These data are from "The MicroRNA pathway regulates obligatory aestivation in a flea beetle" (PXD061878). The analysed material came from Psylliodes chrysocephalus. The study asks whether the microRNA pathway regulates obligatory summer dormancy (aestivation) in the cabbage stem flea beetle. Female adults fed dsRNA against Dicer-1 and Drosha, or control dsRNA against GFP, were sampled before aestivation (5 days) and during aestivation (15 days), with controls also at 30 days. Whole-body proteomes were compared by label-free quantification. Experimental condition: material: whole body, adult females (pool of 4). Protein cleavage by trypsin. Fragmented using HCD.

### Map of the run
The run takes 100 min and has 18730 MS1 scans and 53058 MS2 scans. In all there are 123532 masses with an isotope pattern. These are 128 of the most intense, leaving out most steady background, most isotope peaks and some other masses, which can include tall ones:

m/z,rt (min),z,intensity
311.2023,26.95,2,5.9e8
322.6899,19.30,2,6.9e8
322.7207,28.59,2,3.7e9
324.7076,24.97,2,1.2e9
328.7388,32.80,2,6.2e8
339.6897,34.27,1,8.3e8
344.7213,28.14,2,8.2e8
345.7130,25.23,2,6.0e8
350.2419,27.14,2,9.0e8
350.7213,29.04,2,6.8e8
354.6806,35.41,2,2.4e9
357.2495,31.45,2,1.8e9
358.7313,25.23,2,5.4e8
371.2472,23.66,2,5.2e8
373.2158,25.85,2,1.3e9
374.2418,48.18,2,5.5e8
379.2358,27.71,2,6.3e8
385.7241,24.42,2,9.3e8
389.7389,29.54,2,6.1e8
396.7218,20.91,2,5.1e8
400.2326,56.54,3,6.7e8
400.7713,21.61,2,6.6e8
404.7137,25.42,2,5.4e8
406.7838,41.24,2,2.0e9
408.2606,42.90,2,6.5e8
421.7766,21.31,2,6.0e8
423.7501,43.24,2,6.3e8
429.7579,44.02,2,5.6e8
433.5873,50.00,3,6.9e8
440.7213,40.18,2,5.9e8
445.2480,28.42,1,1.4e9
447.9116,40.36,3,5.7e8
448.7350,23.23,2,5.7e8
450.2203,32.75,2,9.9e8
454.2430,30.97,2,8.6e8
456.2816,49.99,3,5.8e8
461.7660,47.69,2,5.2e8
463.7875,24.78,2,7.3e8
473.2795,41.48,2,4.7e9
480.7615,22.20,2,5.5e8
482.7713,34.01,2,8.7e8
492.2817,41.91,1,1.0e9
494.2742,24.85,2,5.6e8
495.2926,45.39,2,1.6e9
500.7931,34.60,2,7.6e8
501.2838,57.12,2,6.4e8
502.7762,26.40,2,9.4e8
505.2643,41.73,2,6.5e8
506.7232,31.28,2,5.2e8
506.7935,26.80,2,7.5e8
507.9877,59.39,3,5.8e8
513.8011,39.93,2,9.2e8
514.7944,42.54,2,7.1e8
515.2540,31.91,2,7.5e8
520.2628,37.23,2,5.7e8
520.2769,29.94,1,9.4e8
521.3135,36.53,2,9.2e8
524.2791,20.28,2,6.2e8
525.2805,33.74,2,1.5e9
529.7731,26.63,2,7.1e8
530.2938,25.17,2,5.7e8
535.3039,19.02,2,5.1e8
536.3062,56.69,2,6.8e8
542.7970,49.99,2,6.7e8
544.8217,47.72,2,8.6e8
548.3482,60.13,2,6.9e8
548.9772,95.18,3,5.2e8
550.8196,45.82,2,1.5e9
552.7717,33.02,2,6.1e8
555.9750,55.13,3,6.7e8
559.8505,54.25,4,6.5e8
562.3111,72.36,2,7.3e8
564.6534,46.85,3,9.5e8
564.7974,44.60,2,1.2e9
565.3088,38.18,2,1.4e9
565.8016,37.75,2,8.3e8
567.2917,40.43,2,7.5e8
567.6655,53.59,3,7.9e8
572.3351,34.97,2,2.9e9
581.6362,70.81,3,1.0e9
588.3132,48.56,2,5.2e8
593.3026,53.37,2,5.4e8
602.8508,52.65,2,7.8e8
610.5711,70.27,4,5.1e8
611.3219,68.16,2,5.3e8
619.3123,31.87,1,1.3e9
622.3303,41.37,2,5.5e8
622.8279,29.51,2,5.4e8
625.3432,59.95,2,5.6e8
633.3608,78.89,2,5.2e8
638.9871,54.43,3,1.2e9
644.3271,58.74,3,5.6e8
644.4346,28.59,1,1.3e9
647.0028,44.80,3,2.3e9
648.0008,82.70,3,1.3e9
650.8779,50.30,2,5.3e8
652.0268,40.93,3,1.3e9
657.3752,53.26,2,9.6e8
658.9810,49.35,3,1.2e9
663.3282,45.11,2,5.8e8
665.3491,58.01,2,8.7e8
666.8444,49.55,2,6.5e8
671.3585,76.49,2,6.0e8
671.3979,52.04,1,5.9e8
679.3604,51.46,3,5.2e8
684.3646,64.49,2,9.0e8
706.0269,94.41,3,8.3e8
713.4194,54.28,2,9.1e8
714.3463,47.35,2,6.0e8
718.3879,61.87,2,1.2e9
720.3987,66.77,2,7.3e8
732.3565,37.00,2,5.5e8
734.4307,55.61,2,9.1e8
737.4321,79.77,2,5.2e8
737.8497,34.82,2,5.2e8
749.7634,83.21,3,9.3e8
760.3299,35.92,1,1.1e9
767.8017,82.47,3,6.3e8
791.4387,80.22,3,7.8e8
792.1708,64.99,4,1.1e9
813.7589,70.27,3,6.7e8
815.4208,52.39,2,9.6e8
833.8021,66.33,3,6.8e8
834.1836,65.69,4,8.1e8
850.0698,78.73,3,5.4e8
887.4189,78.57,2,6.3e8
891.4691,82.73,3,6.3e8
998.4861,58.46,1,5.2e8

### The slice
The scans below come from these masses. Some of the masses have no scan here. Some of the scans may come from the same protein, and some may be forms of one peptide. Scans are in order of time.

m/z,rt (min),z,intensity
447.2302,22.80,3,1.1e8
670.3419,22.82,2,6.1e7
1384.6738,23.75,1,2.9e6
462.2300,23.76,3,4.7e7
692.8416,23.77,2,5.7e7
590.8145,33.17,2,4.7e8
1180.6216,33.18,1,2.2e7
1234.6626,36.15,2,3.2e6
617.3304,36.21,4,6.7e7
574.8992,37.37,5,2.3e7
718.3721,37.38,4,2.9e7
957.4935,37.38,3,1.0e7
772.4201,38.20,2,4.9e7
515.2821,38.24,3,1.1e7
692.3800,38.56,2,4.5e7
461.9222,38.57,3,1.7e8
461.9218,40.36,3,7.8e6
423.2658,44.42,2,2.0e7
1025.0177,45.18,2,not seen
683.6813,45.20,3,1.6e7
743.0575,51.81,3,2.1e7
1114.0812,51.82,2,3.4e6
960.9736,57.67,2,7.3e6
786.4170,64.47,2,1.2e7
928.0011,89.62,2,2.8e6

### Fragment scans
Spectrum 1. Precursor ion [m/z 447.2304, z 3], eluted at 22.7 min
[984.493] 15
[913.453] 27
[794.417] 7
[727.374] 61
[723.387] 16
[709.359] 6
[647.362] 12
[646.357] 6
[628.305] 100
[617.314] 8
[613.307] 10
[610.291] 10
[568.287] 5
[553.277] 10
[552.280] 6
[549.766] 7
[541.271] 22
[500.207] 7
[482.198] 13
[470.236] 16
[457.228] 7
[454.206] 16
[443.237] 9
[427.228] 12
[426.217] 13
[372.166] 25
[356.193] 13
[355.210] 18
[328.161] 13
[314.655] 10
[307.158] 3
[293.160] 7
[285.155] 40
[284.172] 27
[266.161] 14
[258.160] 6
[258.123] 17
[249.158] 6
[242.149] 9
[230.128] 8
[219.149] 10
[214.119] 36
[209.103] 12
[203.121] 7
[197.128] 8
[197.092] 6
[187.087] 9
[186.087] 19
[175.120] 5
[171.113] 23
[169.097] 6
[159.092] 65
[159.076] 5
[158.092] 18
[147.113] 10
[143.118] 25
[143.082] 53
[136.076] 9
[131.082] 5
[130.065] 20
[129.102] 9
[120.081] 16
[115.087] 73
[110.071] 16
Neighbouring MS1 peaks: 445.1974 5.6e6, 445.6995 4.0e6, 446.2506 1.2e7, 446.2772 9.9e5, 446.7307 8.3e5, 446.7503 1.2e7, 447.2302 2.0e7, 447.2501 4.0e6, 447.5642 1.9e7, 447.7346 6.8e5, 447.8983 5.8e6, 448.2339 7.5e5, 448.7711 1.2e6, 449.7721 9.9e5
Assignment: AAVNAWVSADAHK [confident, 99%]
From: Apolipophorin (PSYICH_LOCUS3168, A0A9P0CET2)
Assignments:
110.071,immonium H
115.087,a2
129.102,y1-H2O
131.082,int. SA-CO
143.082,b2
143.118,int. AV-CO
147.113,y1
158.092,int. NA-CO
159.076,int. SA
159.092,immonium W
171.113,int. AV
186.087,int. NA
209.103,int. AH
214.119,int. VN
230.128,int. AW-CO
242.149,b3
258.123,int. AW
266.161,y2-H2O
284.172,y2
285.155,int. AVN
314.655,y6²⁺
355.210,y3
356.193,b4
372.166,int. NAW
427.228,b5
457.228,y8²⁺
470.236,y4
541.271,y5
549.766,y10²⁺
610.291,y6-H2O
613.307,b6
628.305,y6
709.359,y7-H2O
727.374,y7
913.453,y8
984.493,y9

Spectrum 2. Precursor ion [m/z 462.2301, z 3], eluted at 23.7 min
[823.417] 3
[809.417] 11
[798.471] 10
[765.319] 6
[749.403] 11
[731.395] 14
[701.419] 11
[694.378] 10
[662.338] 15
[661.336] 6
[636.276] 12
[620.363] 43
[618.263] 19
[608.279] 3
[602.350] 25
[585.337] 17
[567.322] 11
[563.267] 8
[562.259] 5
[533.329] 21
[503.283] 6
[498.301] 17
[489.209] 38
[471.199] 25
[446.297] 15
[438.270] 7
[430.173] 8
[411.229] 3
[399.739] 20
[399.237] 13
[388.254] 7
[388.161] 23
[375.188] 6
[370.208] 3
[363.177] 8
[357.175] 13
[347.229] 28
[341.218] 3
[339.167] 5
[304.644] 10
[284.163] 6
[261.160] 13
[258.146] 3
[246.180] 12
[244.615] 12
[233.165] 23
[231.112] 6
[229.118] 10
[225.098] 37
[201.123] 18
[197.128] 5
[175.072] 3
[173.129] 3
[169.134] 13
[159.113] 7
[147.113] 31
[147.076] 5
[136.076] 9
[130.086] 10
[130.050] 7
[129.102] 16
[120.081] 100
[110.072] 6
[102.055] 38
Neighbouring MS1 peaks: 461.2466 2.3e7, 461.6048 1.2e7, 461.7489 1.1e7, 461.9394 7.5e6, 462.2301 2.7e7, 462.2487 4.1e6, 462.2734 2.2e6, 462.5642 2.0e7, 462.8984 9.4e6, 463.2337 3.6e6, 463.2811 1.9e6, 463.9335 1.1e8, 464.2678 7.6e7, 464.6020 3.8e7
Assignment: SHYTFESSVTVK [confident, 99%]
From: Apolipophorin (PSYICH_LOCUS3168, A0A9P0CET2)
Assignments:
102.055,immonium E
110.072,immonium H
120.081,immonium F
129.102,y1-H2O
130.086,y1-NH3
136.076,immonium Y
147.076,int. SS-CO
147.113,y1
173.129,int. VT-CO
175.072,int. SS
201.123,int. VT
225.098,b2
246.180,y2
347.229,y3
375.188,int. SSVT
388.161,b3
446.297,y4
471.199,b4-H2O
489.209,b4
533.329,y5
602.350,y6-H2O
608.279,a5
618.263,b5-H2O
620.363,y6
636.276,b5
731.395,y7-H2O
749.403,y7
765.319,b6

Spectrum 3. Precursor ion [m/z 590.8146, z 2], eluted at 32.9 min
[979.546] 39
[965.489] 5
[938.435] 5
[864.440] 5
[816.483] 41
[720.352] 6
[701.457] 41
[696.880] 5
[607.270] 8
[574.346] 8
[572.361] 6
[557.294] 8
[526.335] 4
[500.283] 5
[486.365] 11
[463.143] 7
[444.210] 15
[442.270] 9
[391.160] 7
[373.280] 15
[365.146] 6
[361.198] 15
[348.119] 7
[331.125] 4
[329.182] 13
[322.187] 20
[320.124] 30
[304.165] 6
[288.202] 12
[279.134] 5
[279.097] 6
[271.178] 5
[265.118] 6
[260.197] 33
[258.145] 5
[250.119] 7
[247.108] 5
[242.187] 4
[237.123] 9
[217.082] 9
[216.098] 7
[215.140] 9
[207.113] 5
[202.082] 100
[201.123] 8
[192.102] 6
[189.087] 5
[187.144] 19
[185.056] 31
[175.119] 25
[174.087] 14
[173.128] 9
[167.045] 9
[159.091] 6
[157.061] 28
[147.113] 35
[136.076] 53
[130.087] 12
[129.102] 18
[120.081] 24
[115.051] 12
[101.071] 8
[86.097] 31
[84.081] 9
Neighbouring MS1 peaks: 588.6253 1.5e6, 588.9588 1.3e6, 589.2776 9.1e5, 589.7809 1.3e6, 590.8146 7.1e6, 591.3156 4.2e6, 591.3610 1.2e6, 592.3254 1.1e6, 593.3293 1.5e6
Assignment: SNYDSQLILK [confident, 99%]
From: Apolipophorin (PSYICH_LOCUS3168, A0A9P0CET2)
Assignments:
84.081,immonium K-NH3
86.097,immonium L/I
101.071,immonium Q
129.102,y1-H2O
130.087,y1-NH3
136.076,immonium Y
147.113,y1
174.087,a2
185.056,b2-NH3
202.082,b2
216.098,int. SQ
242.187,y2-H2O
260.197,y2
279.097,int. YD
329.182,int. SQL
331.125,int. DSQ
348.119,b3-NH3
365.146,b3
373.280,y3
444.210,int. DSQL
463.143,b4-NH3
486.365,y4
701.457,y6
816.483,y7
979.546,y8

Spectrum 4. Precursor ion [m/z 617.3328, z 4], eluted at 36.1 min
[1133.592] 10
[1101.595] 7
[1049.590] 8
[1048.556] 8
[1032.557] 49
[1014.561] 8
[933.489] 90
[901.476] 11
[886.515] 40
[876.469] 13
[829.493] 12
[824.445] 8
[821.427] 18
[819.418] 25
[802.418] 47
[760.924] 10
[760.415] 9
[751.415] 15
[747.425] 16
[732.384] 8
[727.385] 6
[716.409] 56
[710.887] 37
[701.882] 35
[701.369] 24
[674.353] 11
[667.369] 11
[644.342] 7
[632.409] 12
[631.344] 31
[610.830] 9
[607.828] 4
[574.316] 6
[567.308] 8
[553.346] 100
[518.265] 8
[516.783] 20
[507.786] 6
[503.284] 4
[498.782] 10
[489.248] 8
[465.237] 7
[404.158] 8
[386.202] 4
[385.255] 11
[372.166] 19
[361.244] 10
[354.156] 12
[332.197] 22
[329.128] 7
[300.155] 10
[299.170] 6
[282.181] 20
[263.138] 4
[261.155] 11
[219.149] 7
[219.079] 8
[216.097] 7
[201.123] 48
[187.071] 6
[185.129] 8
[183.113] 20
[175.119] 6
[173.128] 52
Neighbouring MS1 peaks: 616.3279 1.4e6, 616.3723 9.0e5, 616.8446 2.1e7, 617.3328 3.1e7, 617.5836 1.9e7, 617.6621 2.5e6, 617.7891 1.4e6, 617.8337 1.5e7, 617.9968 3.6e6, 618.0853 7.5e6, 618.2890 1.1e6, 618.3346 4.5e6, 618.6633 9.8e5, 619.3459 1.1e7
Assignment: FSHPGLQRPLSISVQSTGAELNK [confident, 99%]
From: Apolipophorin (PSYICH_LOCUS3168, A0A9P0CET2)
Assignments:
261.155,y2
299.170,int. GLQ
354.156,b3-H2O
372.166,b3
465.237,y9-H2O²⁺
503.284,y4
567.308,b10²⁺
574.316,y5
610.830,b11²⁺
631.344,y6
667.369,b12²⁺
701.882,b13-H2O²⁺
710.887,b13²⁺
732.384,y7
751.415,b14-H2O²⁺
760.415,b14²⁺
819.418,y8
824.445,b15²⁺
1133.592,y11

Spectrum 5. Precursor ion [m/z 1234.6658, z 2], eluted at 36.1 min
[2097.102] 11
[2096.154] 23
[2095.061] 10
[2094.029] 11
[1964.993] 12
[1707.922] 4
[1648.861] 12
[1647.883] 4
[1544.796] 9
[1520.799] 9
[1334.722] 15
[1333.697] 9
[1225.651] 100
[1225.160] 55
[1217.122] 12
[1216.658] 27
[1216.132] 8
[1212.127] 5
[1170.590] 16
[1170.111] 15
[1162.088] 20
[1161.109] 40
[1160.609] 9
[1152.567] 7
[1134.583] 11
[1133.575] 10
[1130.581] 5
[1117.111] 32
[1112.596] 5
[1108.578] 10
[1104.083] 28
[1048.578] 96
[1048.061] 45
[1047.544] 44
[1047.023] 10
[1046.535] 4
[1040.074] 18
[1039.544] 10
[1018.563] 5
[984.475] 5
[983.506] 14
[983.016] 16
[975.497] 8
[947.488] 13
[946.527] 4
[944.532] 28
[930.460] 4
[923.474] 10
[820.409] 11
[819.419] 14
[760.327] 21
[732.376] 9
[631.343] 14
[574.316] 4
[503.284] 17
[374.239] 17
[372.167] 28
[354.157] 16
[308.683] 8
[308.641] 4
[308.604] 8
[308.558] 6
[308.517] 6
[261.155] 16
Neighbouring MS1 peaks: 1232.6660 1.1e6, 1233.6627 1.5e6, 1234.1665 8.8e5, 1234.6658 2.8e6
Assignment: FSHPGLQ[Deamidated]RPLSISVQSTGAELNK at M+1 [fairly confident, 90%]
From: Apolipophorin (PSYICH_LOCUS3168, A0A9P0CET2)
Assignments:
261.155,y2
354.157,b3-H2O
372.167,b3
374.239,y3
503.284,y4
574.316,y5
631.343,y6
732.376,y7
819.419,y8
930.460,y9-NH3
947.488,y9
983.016,b19²⁺
1040.074,y20-NH3²⁺
1046.535,y10
1047.544,b20²⁺
1048.578,y20²⁺
1104.083,b21²⁺
1108.578,y21-NH3²⁺
1117.111,y21²⁺
1133.575,y11
1134.583,b10
1152.567,b22-NH3²⁺
1160.609,y22²⁺
1161.109,b22²⁺
1225.160,precursor-H2O²⁺
1225.651,precursor-NH3²⁺
1333.697,y13
1334.722,b12
1520.799,b14
1648.861,b15
1964.993,b19
2094.029,b20
2096.154,y20

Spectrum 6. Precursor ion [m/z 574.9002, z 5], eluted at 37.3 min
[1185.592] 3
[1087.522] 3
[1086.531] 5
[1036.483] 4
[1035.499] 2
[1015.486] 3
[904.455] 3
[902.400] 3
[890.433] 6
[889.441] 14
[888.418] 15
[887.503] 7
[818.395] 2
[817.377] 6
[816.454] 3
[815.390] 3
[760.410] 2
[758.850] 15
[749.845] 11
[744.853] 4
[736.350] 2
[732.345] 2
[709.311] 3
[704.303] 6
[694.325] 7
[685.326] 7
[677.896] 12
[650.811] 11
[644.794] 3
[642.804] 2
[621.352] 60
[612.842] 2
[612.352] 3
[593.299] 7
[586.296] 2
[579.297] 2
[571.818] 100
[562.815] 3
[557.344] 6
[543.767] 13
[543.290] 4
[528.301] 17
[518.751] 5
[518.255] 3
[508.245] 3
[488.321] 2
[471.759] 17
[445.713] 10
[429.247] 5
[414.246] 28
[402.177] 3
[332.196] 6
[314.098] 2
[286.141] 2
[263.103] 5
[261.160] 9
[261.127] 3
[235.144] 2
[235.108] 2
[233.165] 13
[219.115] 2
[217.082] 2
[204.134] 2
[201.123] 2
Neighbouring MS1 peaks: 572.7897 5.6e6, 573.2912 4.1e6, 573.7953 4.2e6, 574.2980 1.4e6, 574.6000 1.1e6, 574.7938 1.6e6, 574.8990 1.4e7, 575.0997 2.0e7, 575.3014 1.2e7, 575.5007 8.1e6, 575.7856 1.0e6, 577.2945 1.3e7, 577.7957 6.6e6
Assignment: YTHNKEELAVDSEIVSLDNRPVVSR [confident, 99%]
From: Apolipophorin (PSYICH_LOCUS3168, A0A9P0CET2)
Assignments:
201.123,int. SL
217.082,int. SE
286.141,int. AVD
402.177,b3
414.246,y7²⁺
471.759,y8²⁺
508.245,b8²⁺
528.301,y9²⁺
543.767,b9²⁺
557.344,y5
562.815,y10-H2O²⁺
571.818,y10²⁺
593.299,b10²⁺
612.352,y11-H2O²⁺
612.842,y11-NH3²⁺
621.352,y11²⁺
650.811,b11²⁺
677.896,y12²⁺
685.326,b12-H2O²⁺
694.325,b12²⁺
749.845,b13-H2O²⁺
758.850,b13²⁺
815.390,b14²⁺
902.400,b7
1015.486,b8
1086.531,b9
1185.592,b10

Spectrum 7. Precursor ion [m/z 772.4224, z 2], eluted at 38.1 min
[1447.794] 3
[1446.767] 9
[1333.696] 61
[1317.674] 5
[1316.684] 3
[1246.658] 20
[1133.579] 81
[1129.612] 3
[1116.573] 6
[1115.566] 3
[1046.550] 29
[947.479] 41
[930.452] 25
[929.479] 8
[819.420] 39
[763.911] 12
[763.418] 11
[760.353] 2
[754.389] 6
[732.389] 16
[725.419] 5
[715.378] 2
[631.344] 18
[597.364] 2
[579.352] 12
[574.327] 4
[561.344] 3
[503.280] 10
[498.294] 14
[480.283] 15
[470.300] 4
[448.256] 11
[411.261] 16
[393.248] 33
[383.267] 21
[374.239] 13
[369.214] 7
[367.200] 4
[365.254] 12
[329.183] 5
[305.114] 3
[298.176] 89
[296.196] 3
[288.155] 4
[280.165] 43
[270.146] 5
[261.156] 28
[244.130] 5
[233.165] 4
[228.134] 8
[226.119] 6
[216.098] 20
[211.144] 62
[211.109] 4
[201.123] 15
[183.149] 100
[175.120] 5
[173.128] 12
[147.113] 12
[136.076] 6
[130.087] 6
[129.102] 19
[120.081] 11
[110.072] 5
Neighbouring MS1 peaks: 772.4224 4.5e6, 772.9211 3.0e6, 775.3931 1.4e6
Against scan 4, the neutral mass is about 922.47 Da lighter. Recurring here: scan 4's y2, y4, y5, y6, y7, y8 and y11.
Assignment: PLSISVQSTGAELNK [confident, 99%]
From: Apolipophorin (PSYICH_LOCUS3168, A0A9P0CET2)
Assignments:
129.102,y1-H2O
130.087,y1-NH3
147.113,y1
173.128,int. LS-CO
183.149,a2
201.123,int. LS
211.144,b2
216.098,int. QS
228.134,int. VQ
244.130,y2-NH3
261.156,y2
270.146,int. SIS-H2O
280.165,b3-H2O
288.155,int. SIS
298.176,b3
374.239,y3
383.267,a4
393.248,b4-H2O
411.261,b4
470.300,a5
480.283,b5-H2O
498.294,b5
503.280,y4
574.327,y5
579.352,b6-H2O
597.364,b6
631.344,y6
715.378,y14-NH3²⁺
725.419,b7
732.389,y7
763.418,precursor-H2O²⁺
763.911,precursor-NH3²⁺
819.420,y8
929.479,y9-H2O
930.452,y9-NH3
947.479,y9
1046.550,y10
1115.566,y11-H2O
1133.579,y11
1246.658,y12
1316.684,y13-NH3
1333.696,y13
1446.767,y14

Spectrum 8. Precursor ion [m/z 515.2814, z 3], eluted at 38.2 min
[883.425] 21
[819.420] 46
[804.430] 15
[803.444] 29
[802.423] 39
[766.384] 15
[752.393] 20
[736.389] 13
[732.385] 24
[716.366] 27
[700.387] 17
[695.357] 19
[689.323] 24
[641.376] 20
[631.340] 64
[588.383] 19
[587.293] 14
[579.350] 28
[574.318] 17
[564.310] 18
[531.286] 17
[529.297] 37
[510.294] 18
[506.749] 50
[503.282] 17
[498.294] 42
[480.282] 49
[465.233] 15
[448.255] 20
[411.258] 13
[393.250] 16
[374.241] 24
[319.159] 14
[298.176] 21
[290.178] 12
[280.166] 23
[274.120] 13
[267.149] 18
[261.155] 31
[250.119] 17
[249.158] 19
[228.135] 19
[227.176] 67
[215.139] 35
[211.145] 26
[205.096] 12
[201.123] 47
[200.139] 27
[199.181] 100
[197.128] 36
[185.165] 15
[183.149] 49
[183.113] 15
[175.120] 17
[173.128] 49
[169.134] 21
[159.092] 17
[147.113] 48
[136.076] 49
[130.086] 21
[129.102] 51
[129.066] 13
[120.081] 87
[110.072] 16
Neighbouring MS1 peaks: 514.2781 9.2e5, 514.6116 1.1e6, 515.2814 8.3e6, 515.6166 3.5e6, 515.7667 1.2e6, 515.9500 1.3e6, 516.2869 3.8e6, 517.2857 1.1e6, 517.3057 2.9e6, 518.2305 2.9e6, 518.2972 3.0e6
The same neutral mass as scan 7, at another charge and at about the same time. Shared peaks include scan 7's y1, y2, y3, y4, y5, y6, y7 and y8.
Assignment: PLSISVQSTGAELNK [confident, 99%]
From: Apolipophorin (PSYICH_LOCUS3168, A0A9P0CET2)
Assignments:
129.102,y1-H2O
130.086,y1-NH3
147.113,y1
183.149,a2
211.145,b2
261.155,y2
280.166,b3-H2O
298.176,b3
374.241,y3
393.250,b4-H2O
411.258,b4
465.233,y9-H2O²⁺
480.282,b5-H2O
498.294,b5
503.282,y4
574.318,y5
579.350,b6-H2O
631.340,y6
732.385,y7
819.420,y8

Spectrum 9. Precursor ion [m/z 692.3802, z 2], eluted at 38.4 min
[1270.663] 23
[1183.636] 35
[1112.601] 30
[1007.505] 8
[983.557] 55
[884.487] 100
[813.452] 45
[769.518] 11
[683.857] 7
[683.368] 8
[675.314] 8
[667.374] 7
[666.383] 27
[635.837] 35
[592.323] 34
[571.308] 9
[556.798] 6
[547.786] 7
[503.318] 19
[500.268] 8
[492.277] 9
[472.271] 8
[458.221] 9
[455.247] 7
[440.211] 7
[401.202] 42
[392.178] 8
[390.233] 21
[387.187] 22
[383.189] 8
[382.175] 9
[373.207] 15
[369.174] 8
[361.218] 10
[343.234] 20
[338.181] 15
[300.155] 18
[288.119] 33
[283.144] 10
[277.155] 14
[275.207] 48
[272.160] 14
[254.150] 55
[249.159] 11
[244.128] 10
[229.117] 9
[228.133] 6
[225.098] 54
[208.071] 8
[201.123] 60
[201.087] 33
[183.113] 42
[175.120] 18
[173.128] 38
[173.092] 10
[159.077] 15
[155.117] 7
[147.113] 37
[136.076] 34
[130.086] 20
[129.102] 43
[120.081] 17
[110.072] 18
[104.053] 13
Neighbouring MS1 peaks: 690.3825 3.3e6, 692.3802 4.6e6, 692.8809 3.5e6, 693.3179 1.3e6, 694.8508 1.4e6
Assignment: LSAEVAFYLDKK [confident, 99%]
From: Apolipophorin (PSYICH_LOCUS3168, A0A9P0CET2)
Assignments:
120.081,immonium F
129.102,y1-H2O
130.086,y1-NH3
136.076,immonium Y
147.113,y1
159.077,int. SA
173.092,int. AE-CO
173.128,a2
183.113,b2-H2O
201.087,int. AE
201.123,b2
229.117,int. EV
244.128,int. DK
249.159,int. YL-CO
254.150,b3-H2O
272.160,b3
275.207,y2
277.155,int. YL
288.119,int. SAE
300.155,int. AEV
373.207,y3-NH3
382.175,int. AFY
383.189,b4-H2O
387.187,int. SAEV
390.233,y3
392.178,int. YLD
401.202,b4
492.277,y8²⁺
500.268,b5
503.318,y4
556.798,y9²⁺
571.308,b6
592.323,y10²⁺
635.837,y11²⁺
666.383,y5
683.368,precursor-H2O²⁺
683.857,precursor-NH3²⁺
813.452,y6
884.487,y7
983.557,y8
1112.601,y9
1183.636,y10
1270.663,y11

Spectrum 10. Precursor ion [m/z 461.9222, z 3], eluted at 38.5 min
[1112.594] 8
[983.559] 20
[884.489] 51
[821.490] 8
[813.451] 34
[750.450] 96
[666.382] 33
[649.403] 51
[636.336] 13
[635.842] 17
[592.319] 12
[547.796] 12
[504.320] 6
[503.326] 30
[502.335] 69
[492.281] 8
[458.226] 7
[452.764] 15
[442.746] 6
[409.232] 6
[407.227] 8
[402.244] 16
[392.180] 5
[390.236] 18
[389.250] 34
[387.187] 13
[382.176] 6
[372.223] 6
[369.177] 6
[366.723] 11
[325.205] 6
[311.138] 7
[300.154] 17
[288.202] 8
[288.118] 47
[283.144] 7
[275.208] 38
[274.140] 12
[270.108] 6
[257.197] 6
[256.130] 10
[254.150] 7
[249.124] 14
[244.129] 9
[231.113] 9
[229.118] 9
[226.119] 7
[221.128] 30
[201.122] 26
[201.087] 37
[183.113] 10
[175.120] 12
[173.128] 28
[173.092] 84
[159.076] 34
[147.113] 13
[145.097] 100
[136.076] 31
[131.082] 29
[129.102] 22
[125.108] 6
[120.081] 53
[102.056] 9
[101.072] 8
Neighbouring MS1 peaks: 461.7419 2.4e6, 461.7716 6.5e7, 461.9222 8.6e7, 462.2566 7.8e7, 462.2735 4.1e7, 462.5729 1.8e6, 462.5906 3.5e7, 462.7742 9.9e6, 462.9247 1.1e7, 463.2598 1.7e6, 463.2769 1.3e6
The same neutral mass as scan 9, at another charge and at about the same time. Recurring here: scan 9's y5, y6, y7, y8, y8²⁺, y9, y10²⁺ and y11²⁺.
Assignment: LSAEVAFYLDKK [confident, 99%]
From: Apolipophorin (PSYICH_LOCUS3168, A0A9P0CET2)
Assignments:
102.056,immonium E
120.081,immonium F
129.102,y1-H2O
136.076,immonium Y
147.113,y1
173.128,a2
183.113,b2-H2O
201.122,b2
254.150,b3-H2O
257.197,y2-H2O
270.108,int. SAE-H2O
275.208,y2
288.118,int. SAE
300.154,int. AEV
372.223,y3-H2O
382.176,int. AFY
387.187,int. SAEV
390.236,y3
392.180,int. YLD
407.227,y6²⁺
442.746,y7²⁺
492.281,y8²⁺
503.326,y4
547.796,y9-H2O²⁺
592.319,y10²⁺
635.842,y11²⁺
666.382,y5
813.451,y6
884.489,y7
983.559,y8
1112.594,y9
Likely also present: TATFLTLR, charge 2, m/z 461.77; its peaks: b2 173.092, y1 175.120, b3 274.140, y2 288.202, y3 389.250, y4 502.335, y5 649.403, y6 750.450, y7 821.490

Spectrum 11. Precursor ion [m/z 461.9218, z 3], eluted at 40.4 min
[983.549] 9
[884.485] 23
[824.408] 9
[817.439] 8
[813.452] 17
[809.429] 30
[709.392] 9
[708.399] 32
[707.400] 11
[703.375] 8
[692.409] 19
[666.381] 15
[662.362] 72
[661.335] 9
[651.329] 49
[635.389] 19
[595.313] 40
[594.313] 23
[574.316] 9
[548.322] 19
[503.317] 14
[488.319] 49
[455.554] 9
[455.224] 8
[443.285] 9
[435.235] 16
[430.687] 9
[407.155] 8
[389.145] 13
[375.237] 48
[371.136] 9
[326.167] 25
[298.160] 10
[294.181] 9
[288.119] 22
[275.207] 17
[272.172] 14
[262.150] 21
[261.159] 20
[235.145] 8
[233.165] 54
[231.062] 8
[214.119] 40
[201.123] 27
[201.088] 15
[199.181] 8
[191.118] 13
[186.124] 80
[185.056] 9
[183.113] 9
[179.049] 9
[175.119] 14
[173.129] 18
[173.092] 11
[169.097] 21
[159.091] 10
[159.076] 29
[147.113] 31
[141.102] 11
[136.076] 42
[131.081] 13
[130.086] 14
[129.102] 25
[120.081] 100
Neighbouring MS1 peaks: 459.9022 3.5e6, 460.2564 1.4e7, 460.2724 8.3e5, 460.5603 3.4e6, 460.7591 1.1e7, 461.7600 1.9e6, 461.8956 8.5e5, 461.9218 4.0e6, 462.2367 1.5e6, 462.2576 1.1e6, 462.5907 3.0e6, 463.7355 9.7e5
Same precursor as scan 10, but 2 min later. Recurring here: that scan's b2, y1, y2, y4, y5, y6, y7 and y8.
Assignment: LSAEVAFYLDKK [confident, 99%]
From: Apolipophorin (PSYICH_LOCUS3168, A0A9P0CET2)
Assignments:
120.081,immonium F
129.102,y1-H2O
130.086,y1-NH3
136.076,immonium Y
147.113,y1
173.129,a2
183.113,b2-H2O
201.123,b2
275.207,y2
288.119,int. SAE
503.317,y4
666.381,y5
813.452,y6
884.485,y7
983.549,y8
Likely also present: IFNLYPR, charge 2, m/z 461.76; its peaks: y1 175.119, b2 261.159, y2 272.172, y3 435.235, y4 548.322, y5 662.362, y6 809.429

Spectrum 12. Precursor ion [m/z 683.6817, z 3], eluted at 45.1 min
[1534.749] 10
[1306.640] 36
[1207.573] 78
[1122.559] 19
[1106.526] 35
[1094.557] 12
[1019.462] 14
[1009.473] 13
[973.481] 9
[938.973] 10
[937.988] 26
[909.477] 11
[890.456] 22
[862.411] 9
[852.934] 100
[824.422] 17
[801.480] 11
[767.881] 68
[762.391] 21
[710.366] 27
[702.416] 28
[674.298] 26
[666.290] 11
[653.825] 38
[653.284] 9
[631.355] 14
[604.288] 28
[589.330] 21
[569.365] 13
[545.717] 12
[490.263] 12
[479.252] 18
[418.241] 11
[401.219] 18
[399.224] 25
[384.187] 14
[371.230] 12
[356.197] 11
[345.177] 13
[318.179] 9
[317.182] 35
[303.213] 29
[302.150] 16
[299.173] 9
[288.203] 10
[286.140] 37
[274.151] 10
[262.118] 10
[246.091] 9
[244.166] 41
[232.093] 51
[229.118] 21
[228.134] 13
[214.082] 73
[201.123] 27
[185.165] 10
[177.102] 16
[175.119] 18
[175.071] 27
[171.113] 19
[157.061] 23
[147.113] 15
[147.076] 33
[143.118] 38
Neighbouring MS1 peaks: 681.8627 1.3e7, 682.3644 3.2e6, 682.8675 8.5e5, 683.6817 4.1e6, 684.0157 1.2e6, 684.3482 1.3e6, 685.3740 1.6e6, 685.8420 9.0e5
Assignment: SSGLGIDIVTSEQMNVDRK [confident, 99%]
From: Apolipophorin (PSYICH_LOCUS3168, A0A9P0CET2)
Assignments:
143.118,int. GL-CO
147.076,a2
147.113,y1
157.061,b2-H2O
171.113,int. GL
175.071,b2
201.123,int. VT
214.082,b3-H2O
228.134,int. GLG
229.118,int. ID
232.093,b3
246.091,int. MN
286.140,int. GID
303.213,y2
317.182,a4
345.177,b4
384.187,b5-H2O
399.224,int. LGID
401.219,y3-NH3
418.241,y3
604.288,y10²⁺
631.355,y5
653.825,y11²⁺
710.366,y12²⁺
762.391,y6
767.881,y13²⁺
824.422,y14²⁺
852.934,y15²⁺
890.456,y7
909.477,y16²⁺
937.988,y17²⁺
1106.526,y9
1207.573,y10
1306.640,y11
1534.749,y13

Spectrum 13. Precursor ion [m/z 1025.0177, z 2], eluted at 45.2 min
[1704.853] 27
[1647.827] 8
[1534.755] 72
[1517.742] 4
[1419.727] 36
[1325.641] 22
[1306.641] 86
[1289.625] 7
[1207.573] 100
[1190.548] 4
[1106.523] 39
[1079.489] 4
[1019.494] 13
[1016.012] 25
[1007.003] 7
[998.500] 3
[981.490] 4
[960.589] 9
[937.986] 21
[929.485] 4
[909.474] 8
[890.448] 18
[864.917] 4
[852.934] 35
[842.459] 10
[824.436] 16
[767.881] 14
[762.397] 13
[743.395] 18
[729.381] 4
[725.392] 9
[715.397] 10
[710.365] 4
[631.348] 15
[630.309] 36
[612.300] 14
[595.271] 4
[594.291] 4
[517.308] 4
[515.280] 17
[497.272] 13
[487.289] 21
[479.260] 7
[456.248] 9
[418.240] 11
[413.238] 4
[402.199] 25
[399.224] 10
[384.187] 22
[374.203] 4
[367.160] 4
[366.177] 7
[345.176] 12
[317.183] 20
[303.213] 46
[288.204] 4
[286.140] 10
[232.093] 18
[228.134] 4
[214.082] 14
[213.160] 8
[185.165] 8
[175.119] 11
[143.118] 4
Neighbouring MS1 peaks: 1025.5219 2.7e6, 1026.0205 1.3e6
The same neutral mass as scan 12, in a different charge state and at about the same time. Shared peaks include scan 12's y10, y11, y12²⁺, y13, y13²⁺, y15²⁺, y16²⁺ and y17²⁺.
Assignment: SSGLGIDIVTSEQMNVDRK [confident, 99%]
From: Apolipophorin (PSYICH_LOCUS3168, A0A9P0CET2)
Assignments:
185.165,int. IV-CO
213.160,int. IV
214.082,b3-H2O
228.134,int. GLG
232.093,b3
286.140,int. GID
303.213,y2
317.183,a4
345.176,b4
374.203,a5
384.187,b5-H2O
399.224,int. LGID
402.199,b5
418.240,y3
487.289,a6
497.272,b6-H2O
515.280,b6
517.308,y4
612.300,b7-H2O
630.309,b7
631.348,y5
710.365,y12²⁺
715.397,a8
725.392,b8-H2O
743.395,b8
762.397,y6
767.881,y13²⁺
842.459,b9
852.934,y15²⁺
890.448,y7
909.474,y16²⁺
937.986,y17²⁺
981.490,y18²⁺
1016.012,precursor-H2O²⁺
1019.494,y8
1106.523,y9
1190.548,y10-NH3
1207.573,y10
1289.625,y11-NH3
1306.641,y11
1419.727,y12
1517.742,y13-NH3
1534.755,y13
1647.827,y14
1704.853,y15

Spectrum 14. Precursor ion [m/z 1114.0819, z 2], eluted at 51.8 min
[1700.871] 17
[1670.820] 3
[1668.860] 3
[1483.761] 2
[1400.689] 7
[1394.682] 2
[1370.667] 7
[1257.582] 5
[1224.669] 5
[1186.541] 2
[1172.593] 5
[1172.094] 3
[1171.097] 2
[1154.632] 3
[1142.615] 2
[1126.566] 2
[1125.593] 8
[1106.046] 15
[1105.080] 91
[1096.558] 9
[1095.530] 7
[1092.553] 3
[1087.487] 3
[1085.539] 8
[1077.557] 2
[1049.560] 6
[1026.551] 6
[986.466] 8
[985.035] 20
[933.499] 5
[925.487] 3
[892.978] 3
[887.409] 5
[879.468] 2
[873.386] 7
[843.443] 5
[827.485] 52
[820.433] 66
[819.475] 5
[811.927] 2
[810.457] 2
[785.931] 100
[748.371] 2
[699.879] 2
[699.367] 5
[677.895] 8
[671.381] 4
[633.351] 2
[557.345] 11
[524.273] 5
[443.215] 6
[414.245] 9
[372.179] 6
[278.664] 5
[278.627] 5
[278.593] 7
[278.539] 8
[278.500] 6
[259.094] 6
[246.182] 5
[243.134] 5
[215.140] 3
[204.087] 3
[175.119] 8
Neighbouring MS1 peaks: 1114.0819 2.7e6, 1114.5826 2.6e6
Compared with scan 6, the neutral mass is about 643.32 Da lighter. The peaks in common include scan 6's y5 and y12²⁺. Shifted by that mass: scan 6's b8 to 372.179 (b3 here), b9 to 443.215 (b4 here).
Assignment: EELAVDSEIVSLDNRPVVSR [confident, 99%]
From: Apolipophorin (PSYICH_LOCUS3168, A0A9P0CET2)
Assignments:
175.119,y1
215.140,int. EL-CO
243.134,int. EL
259.094,b2
372.179,b3
443.215,b4
524.273,b5-H2O
557.345,y5
677.895,y12²⁺
785.931,y14²⁺
810.457,y7-NH3
827.485,y7
843.443,y15²⁺
873.386,b8
892.978,y16²⁺
925.487,y8-NH3
985.035,y18²⁺
986.466,b9
1049.560,y19²⁺
1085.539,b10
1105.080,precursor-H2O²⁺
1125.593,y10-NH3
1142.615,y10
1224.669,y11-NH3
1400.689,b13
1668.860,y15-NH3
1670.820,b15

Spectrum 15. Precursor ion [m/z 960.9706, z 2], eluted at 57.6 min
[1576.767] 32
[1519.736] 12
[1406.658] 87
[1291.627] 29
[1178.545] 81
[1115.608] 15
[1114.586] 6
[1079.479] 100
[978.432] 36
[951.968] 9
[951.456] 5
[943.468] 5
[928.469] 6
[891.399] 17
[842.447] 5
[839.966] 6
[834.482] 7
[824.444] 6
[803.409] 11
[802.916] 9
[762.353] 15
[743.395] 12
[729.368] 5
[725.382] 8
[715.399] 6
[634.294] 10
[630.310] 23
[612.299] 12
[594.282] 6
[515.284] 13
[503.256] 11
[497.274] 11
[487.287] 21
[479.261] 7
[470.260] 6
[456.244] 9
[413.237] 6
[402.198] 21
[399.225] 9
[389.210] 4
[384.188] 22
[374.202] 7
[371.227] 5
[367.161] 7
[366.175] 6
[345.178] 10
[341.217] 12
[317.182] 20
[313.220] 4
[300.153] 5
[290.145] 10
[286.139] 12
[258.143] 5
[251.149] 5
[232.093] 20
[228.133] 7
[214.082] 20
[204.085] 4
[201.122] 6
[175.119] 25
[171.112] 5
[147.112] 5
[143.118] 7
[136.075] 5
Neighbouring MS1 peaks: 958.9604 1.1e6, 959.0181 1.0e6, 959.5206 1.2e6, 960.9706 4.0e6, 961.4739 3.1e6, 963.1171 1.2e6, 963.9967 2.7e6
Compared with scan 13, this peptide measures about 128.09 Da lighter. Recurring here: scan 13's b3, b4, b5, b6, b7 and b8. Moved by the same mass: scan 13's y2 to 175.119 (y1 here), y3 to 290.145 (y2 here), y4 to 389.210 (y3 here), y5 to 503.256 (y4 here), y6 to 634.294 (y5 here).
Assignment: SSGLGIDIVTSEQMNVDR [confident, 99%]
From: Apolipophorin (PSYICH_LOCUS3168, A0A9P0CET2)
Assignments:
143.118,int. GL-CO
171.112,int. GL
175.119,y1
201.122,int. VT
214.082,b3-H2O
228.133,int. GLG
232.093,b3
258.143,int. SGL
286.139,int. GID
290.145,y2
317.182,a4
341.217,int. GLGI
345.178,b4
374.202,a5
384.188,b5-H2O
389.210,y3
399.225,int. LGID
402.198,b5
487.287,a6
497.274,b6-H2O
503.256,y4
515.284,b6
612.299,b7-H2O
630.310,b7
634.294,y5
715.399,a8
725.382,b8-H2O
743.395,b8
762.353,y6
824.444,b9-H2O
891.399,y7
951.968,precursor-H2O²⁺
978.432,y8
1079.479,y9
1178.545,y10
1291.627,y11
1406.658,y12
1519.736,y13
1576.767,y14

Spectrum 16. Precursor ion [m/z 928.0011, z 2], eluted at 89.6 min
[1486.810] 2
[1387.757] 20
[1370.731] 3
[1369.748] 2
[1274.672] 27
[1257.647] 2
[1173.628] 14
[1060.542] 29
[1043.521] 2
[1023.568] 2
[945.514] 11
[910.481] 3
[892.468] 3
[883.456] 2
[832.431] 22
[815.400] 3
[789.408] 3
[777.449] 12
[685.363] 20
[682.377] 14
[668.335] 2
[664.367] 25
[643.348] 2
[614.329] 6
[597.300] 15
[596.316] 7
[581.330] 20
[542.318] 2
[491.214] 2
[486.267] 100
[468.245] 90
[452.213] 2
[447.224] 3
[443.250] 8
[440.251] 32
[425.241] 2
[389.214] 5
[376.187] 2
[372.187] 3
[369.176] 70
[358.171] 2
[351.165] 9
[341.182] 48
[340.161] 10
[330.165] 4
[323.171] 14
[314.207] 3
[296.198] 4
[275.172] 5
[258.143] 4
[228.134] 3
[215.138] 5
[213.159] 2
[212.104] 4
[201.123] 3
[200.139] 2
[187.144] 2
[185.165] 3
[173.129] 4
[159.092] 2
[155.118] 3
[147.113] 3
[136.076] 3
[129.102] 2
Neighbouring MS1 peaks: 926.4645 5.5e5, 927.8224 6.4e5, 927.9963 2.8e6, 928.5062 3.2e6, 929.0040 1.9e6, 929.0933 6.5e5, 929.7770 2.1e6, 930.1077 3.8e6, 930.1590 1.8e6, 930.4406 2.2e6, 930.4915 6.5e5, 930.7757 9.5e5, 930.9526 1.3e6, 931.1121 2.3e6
Assignment: [Gln->pyro-Glu]-QGSIVLTIDIFAQPNQK [confident, 99%]
From: Apolipophorin (PSYICH_LOCUS3168, A0A9P0CET2)
Assignments:
129.102,y1-H2O
147.113,y1
173.129,int. SI-CO
185.165,int. IV-CO
187.144,int. LT-CO
201.123,int. SI
212.104,int. PN
213.159,int. IV
215.138,int. LT
258.143,y2-NH3
275.172,y2
296.198,int. VLT-H2O
314.207,int. VLT
330.165,int. TID
340.161,int. QPN
341.182,a4
351.165,b4-H2O
369.176,b4
372.187,y3-NH3
376.187,int. DIF
389.214,y3
440.251,a5
443.250,int. LTID
447.224,int. DIFA
468.245,b5
486.267,y4
581.330,b6
597.300,y5-NH3
614.329,y5
664.367,b7-H2O
668.335,y6-NH3
682.377,b7
685.363,y6
777.449,b8-H2O
815.400,y7-NH3
832.431,y7
910.481,b9
945.514,y8
1023.568,b10
1043.521,y9-NH3
1060.542,y9
1173.628,y10
1257.647,y11-NH3
1274.672,y11
1369.748,b13
1370.731,y12-NH3
1387.757,y12

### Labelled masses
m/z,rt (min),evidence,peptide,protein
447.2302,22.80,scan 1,AAVNAWVSADAHK,Apolipophorin (A0A9P0CET2)
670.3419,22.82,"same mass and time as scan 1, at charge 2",AAVNAWVSADAHK,Apolipophorin (A0A9P0CET2)
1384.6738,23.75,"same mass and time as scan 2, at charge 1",SHYTFESSVTVK,Apolipophorin (A0A9P0CET2)
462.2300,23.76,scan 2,SHYTFESSVTVK,Apolipophorin (A0A9P0CET2)
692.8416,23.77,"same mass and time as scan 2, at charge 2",SHYTFESSVTVK,Apolipophorin (A0A9P0CET2)
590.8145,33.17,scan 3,SNYDSQLILK,Apolipophorin (A0A9P0CET2)
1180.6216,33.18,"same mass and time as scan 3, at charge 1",SNYDSQLILK,Apolipophorin (A0A9P0CET2)
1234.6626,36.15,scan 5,FSHPGLQ[Deamidated]RPLSISVQSTGAELNK at M+1,Apolipophorin (A0A9P0CET2)
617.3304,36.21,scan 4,FSHPGLQRPLSISVQSTGAELNK,Apolipophorin (A0A9P0CET2)
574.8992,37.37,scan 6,YTHNKEELAVDSEIVSLDNRPVVSR,Apolipophorin (A0A9P0CET2)
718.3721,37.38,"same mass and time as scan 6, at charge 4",YTHNKEELAVDSEIVSLDNRPVVSR,Apolipophorin (A0A9P0CET2)
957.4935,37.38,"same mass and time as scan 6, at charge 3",YTHNKEELAVDSEIVSLDNRPVVSR,Apolipophorin (A0A9P0CET2)
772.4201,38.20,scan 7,PLSISVQSTGAELNK,Apolipophorin (A0A9P0CET2)
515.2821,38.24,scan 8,PLSISVQSTGAELNK,Apolipophorin (A0A9P0CET2)
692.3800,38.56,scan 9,LSAEVAFYLDKK,Apolipophorin (A0A9P0CET2)
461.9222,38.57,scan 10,LSAEVAFYLDKK,Apolipophorin (A0A9P0CET2)
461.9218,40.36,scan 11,LSAEVAFYLDKK,Apolipophorin (A0A9P0CET2)
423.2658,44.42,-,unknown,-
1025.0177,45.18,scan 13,SSGLGIDIVTSEQMNVDRK,Apolipophorin (A0A9P0CET2)
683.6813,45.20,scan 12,SSGLGIDIVTSEQMNVDRK,Apolipophorin (A0A9P0CET2)
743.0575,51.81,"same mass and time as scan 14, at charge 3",EELAVDSEIVSLDNRPVVSR,Apolipophorin (A0A9P0CET2)
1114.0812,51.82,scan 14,EELAVDSEIVSLDNRPVVSR,Apolipophorin (A0A9P0CET2)
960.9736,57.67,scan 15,SSGLGIDIVTSEQMNVDR,Apolipophorin (A0A9P0CET2)
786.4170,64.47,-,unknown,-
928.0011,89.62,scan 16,[Gln->pyro-Glu]-QGSIVLTIDIFAQPNQK,Apolipophorin (A0A9P0CET2)

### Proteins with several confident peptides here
- Scans 1, 2, 3, 4, 5, 6, 7, 8, 9, 10, 11, 12, 13, 14, 15 and 16: 11 peptides of Apolipophorin (PSYICH_LOCUS3168, A0A9P0CET2). These scans cover residues 2163-2174, 2181-2193, 2204-2243, 2259-2289, 2306-2315 and 2339-2363 of its 3356 residues.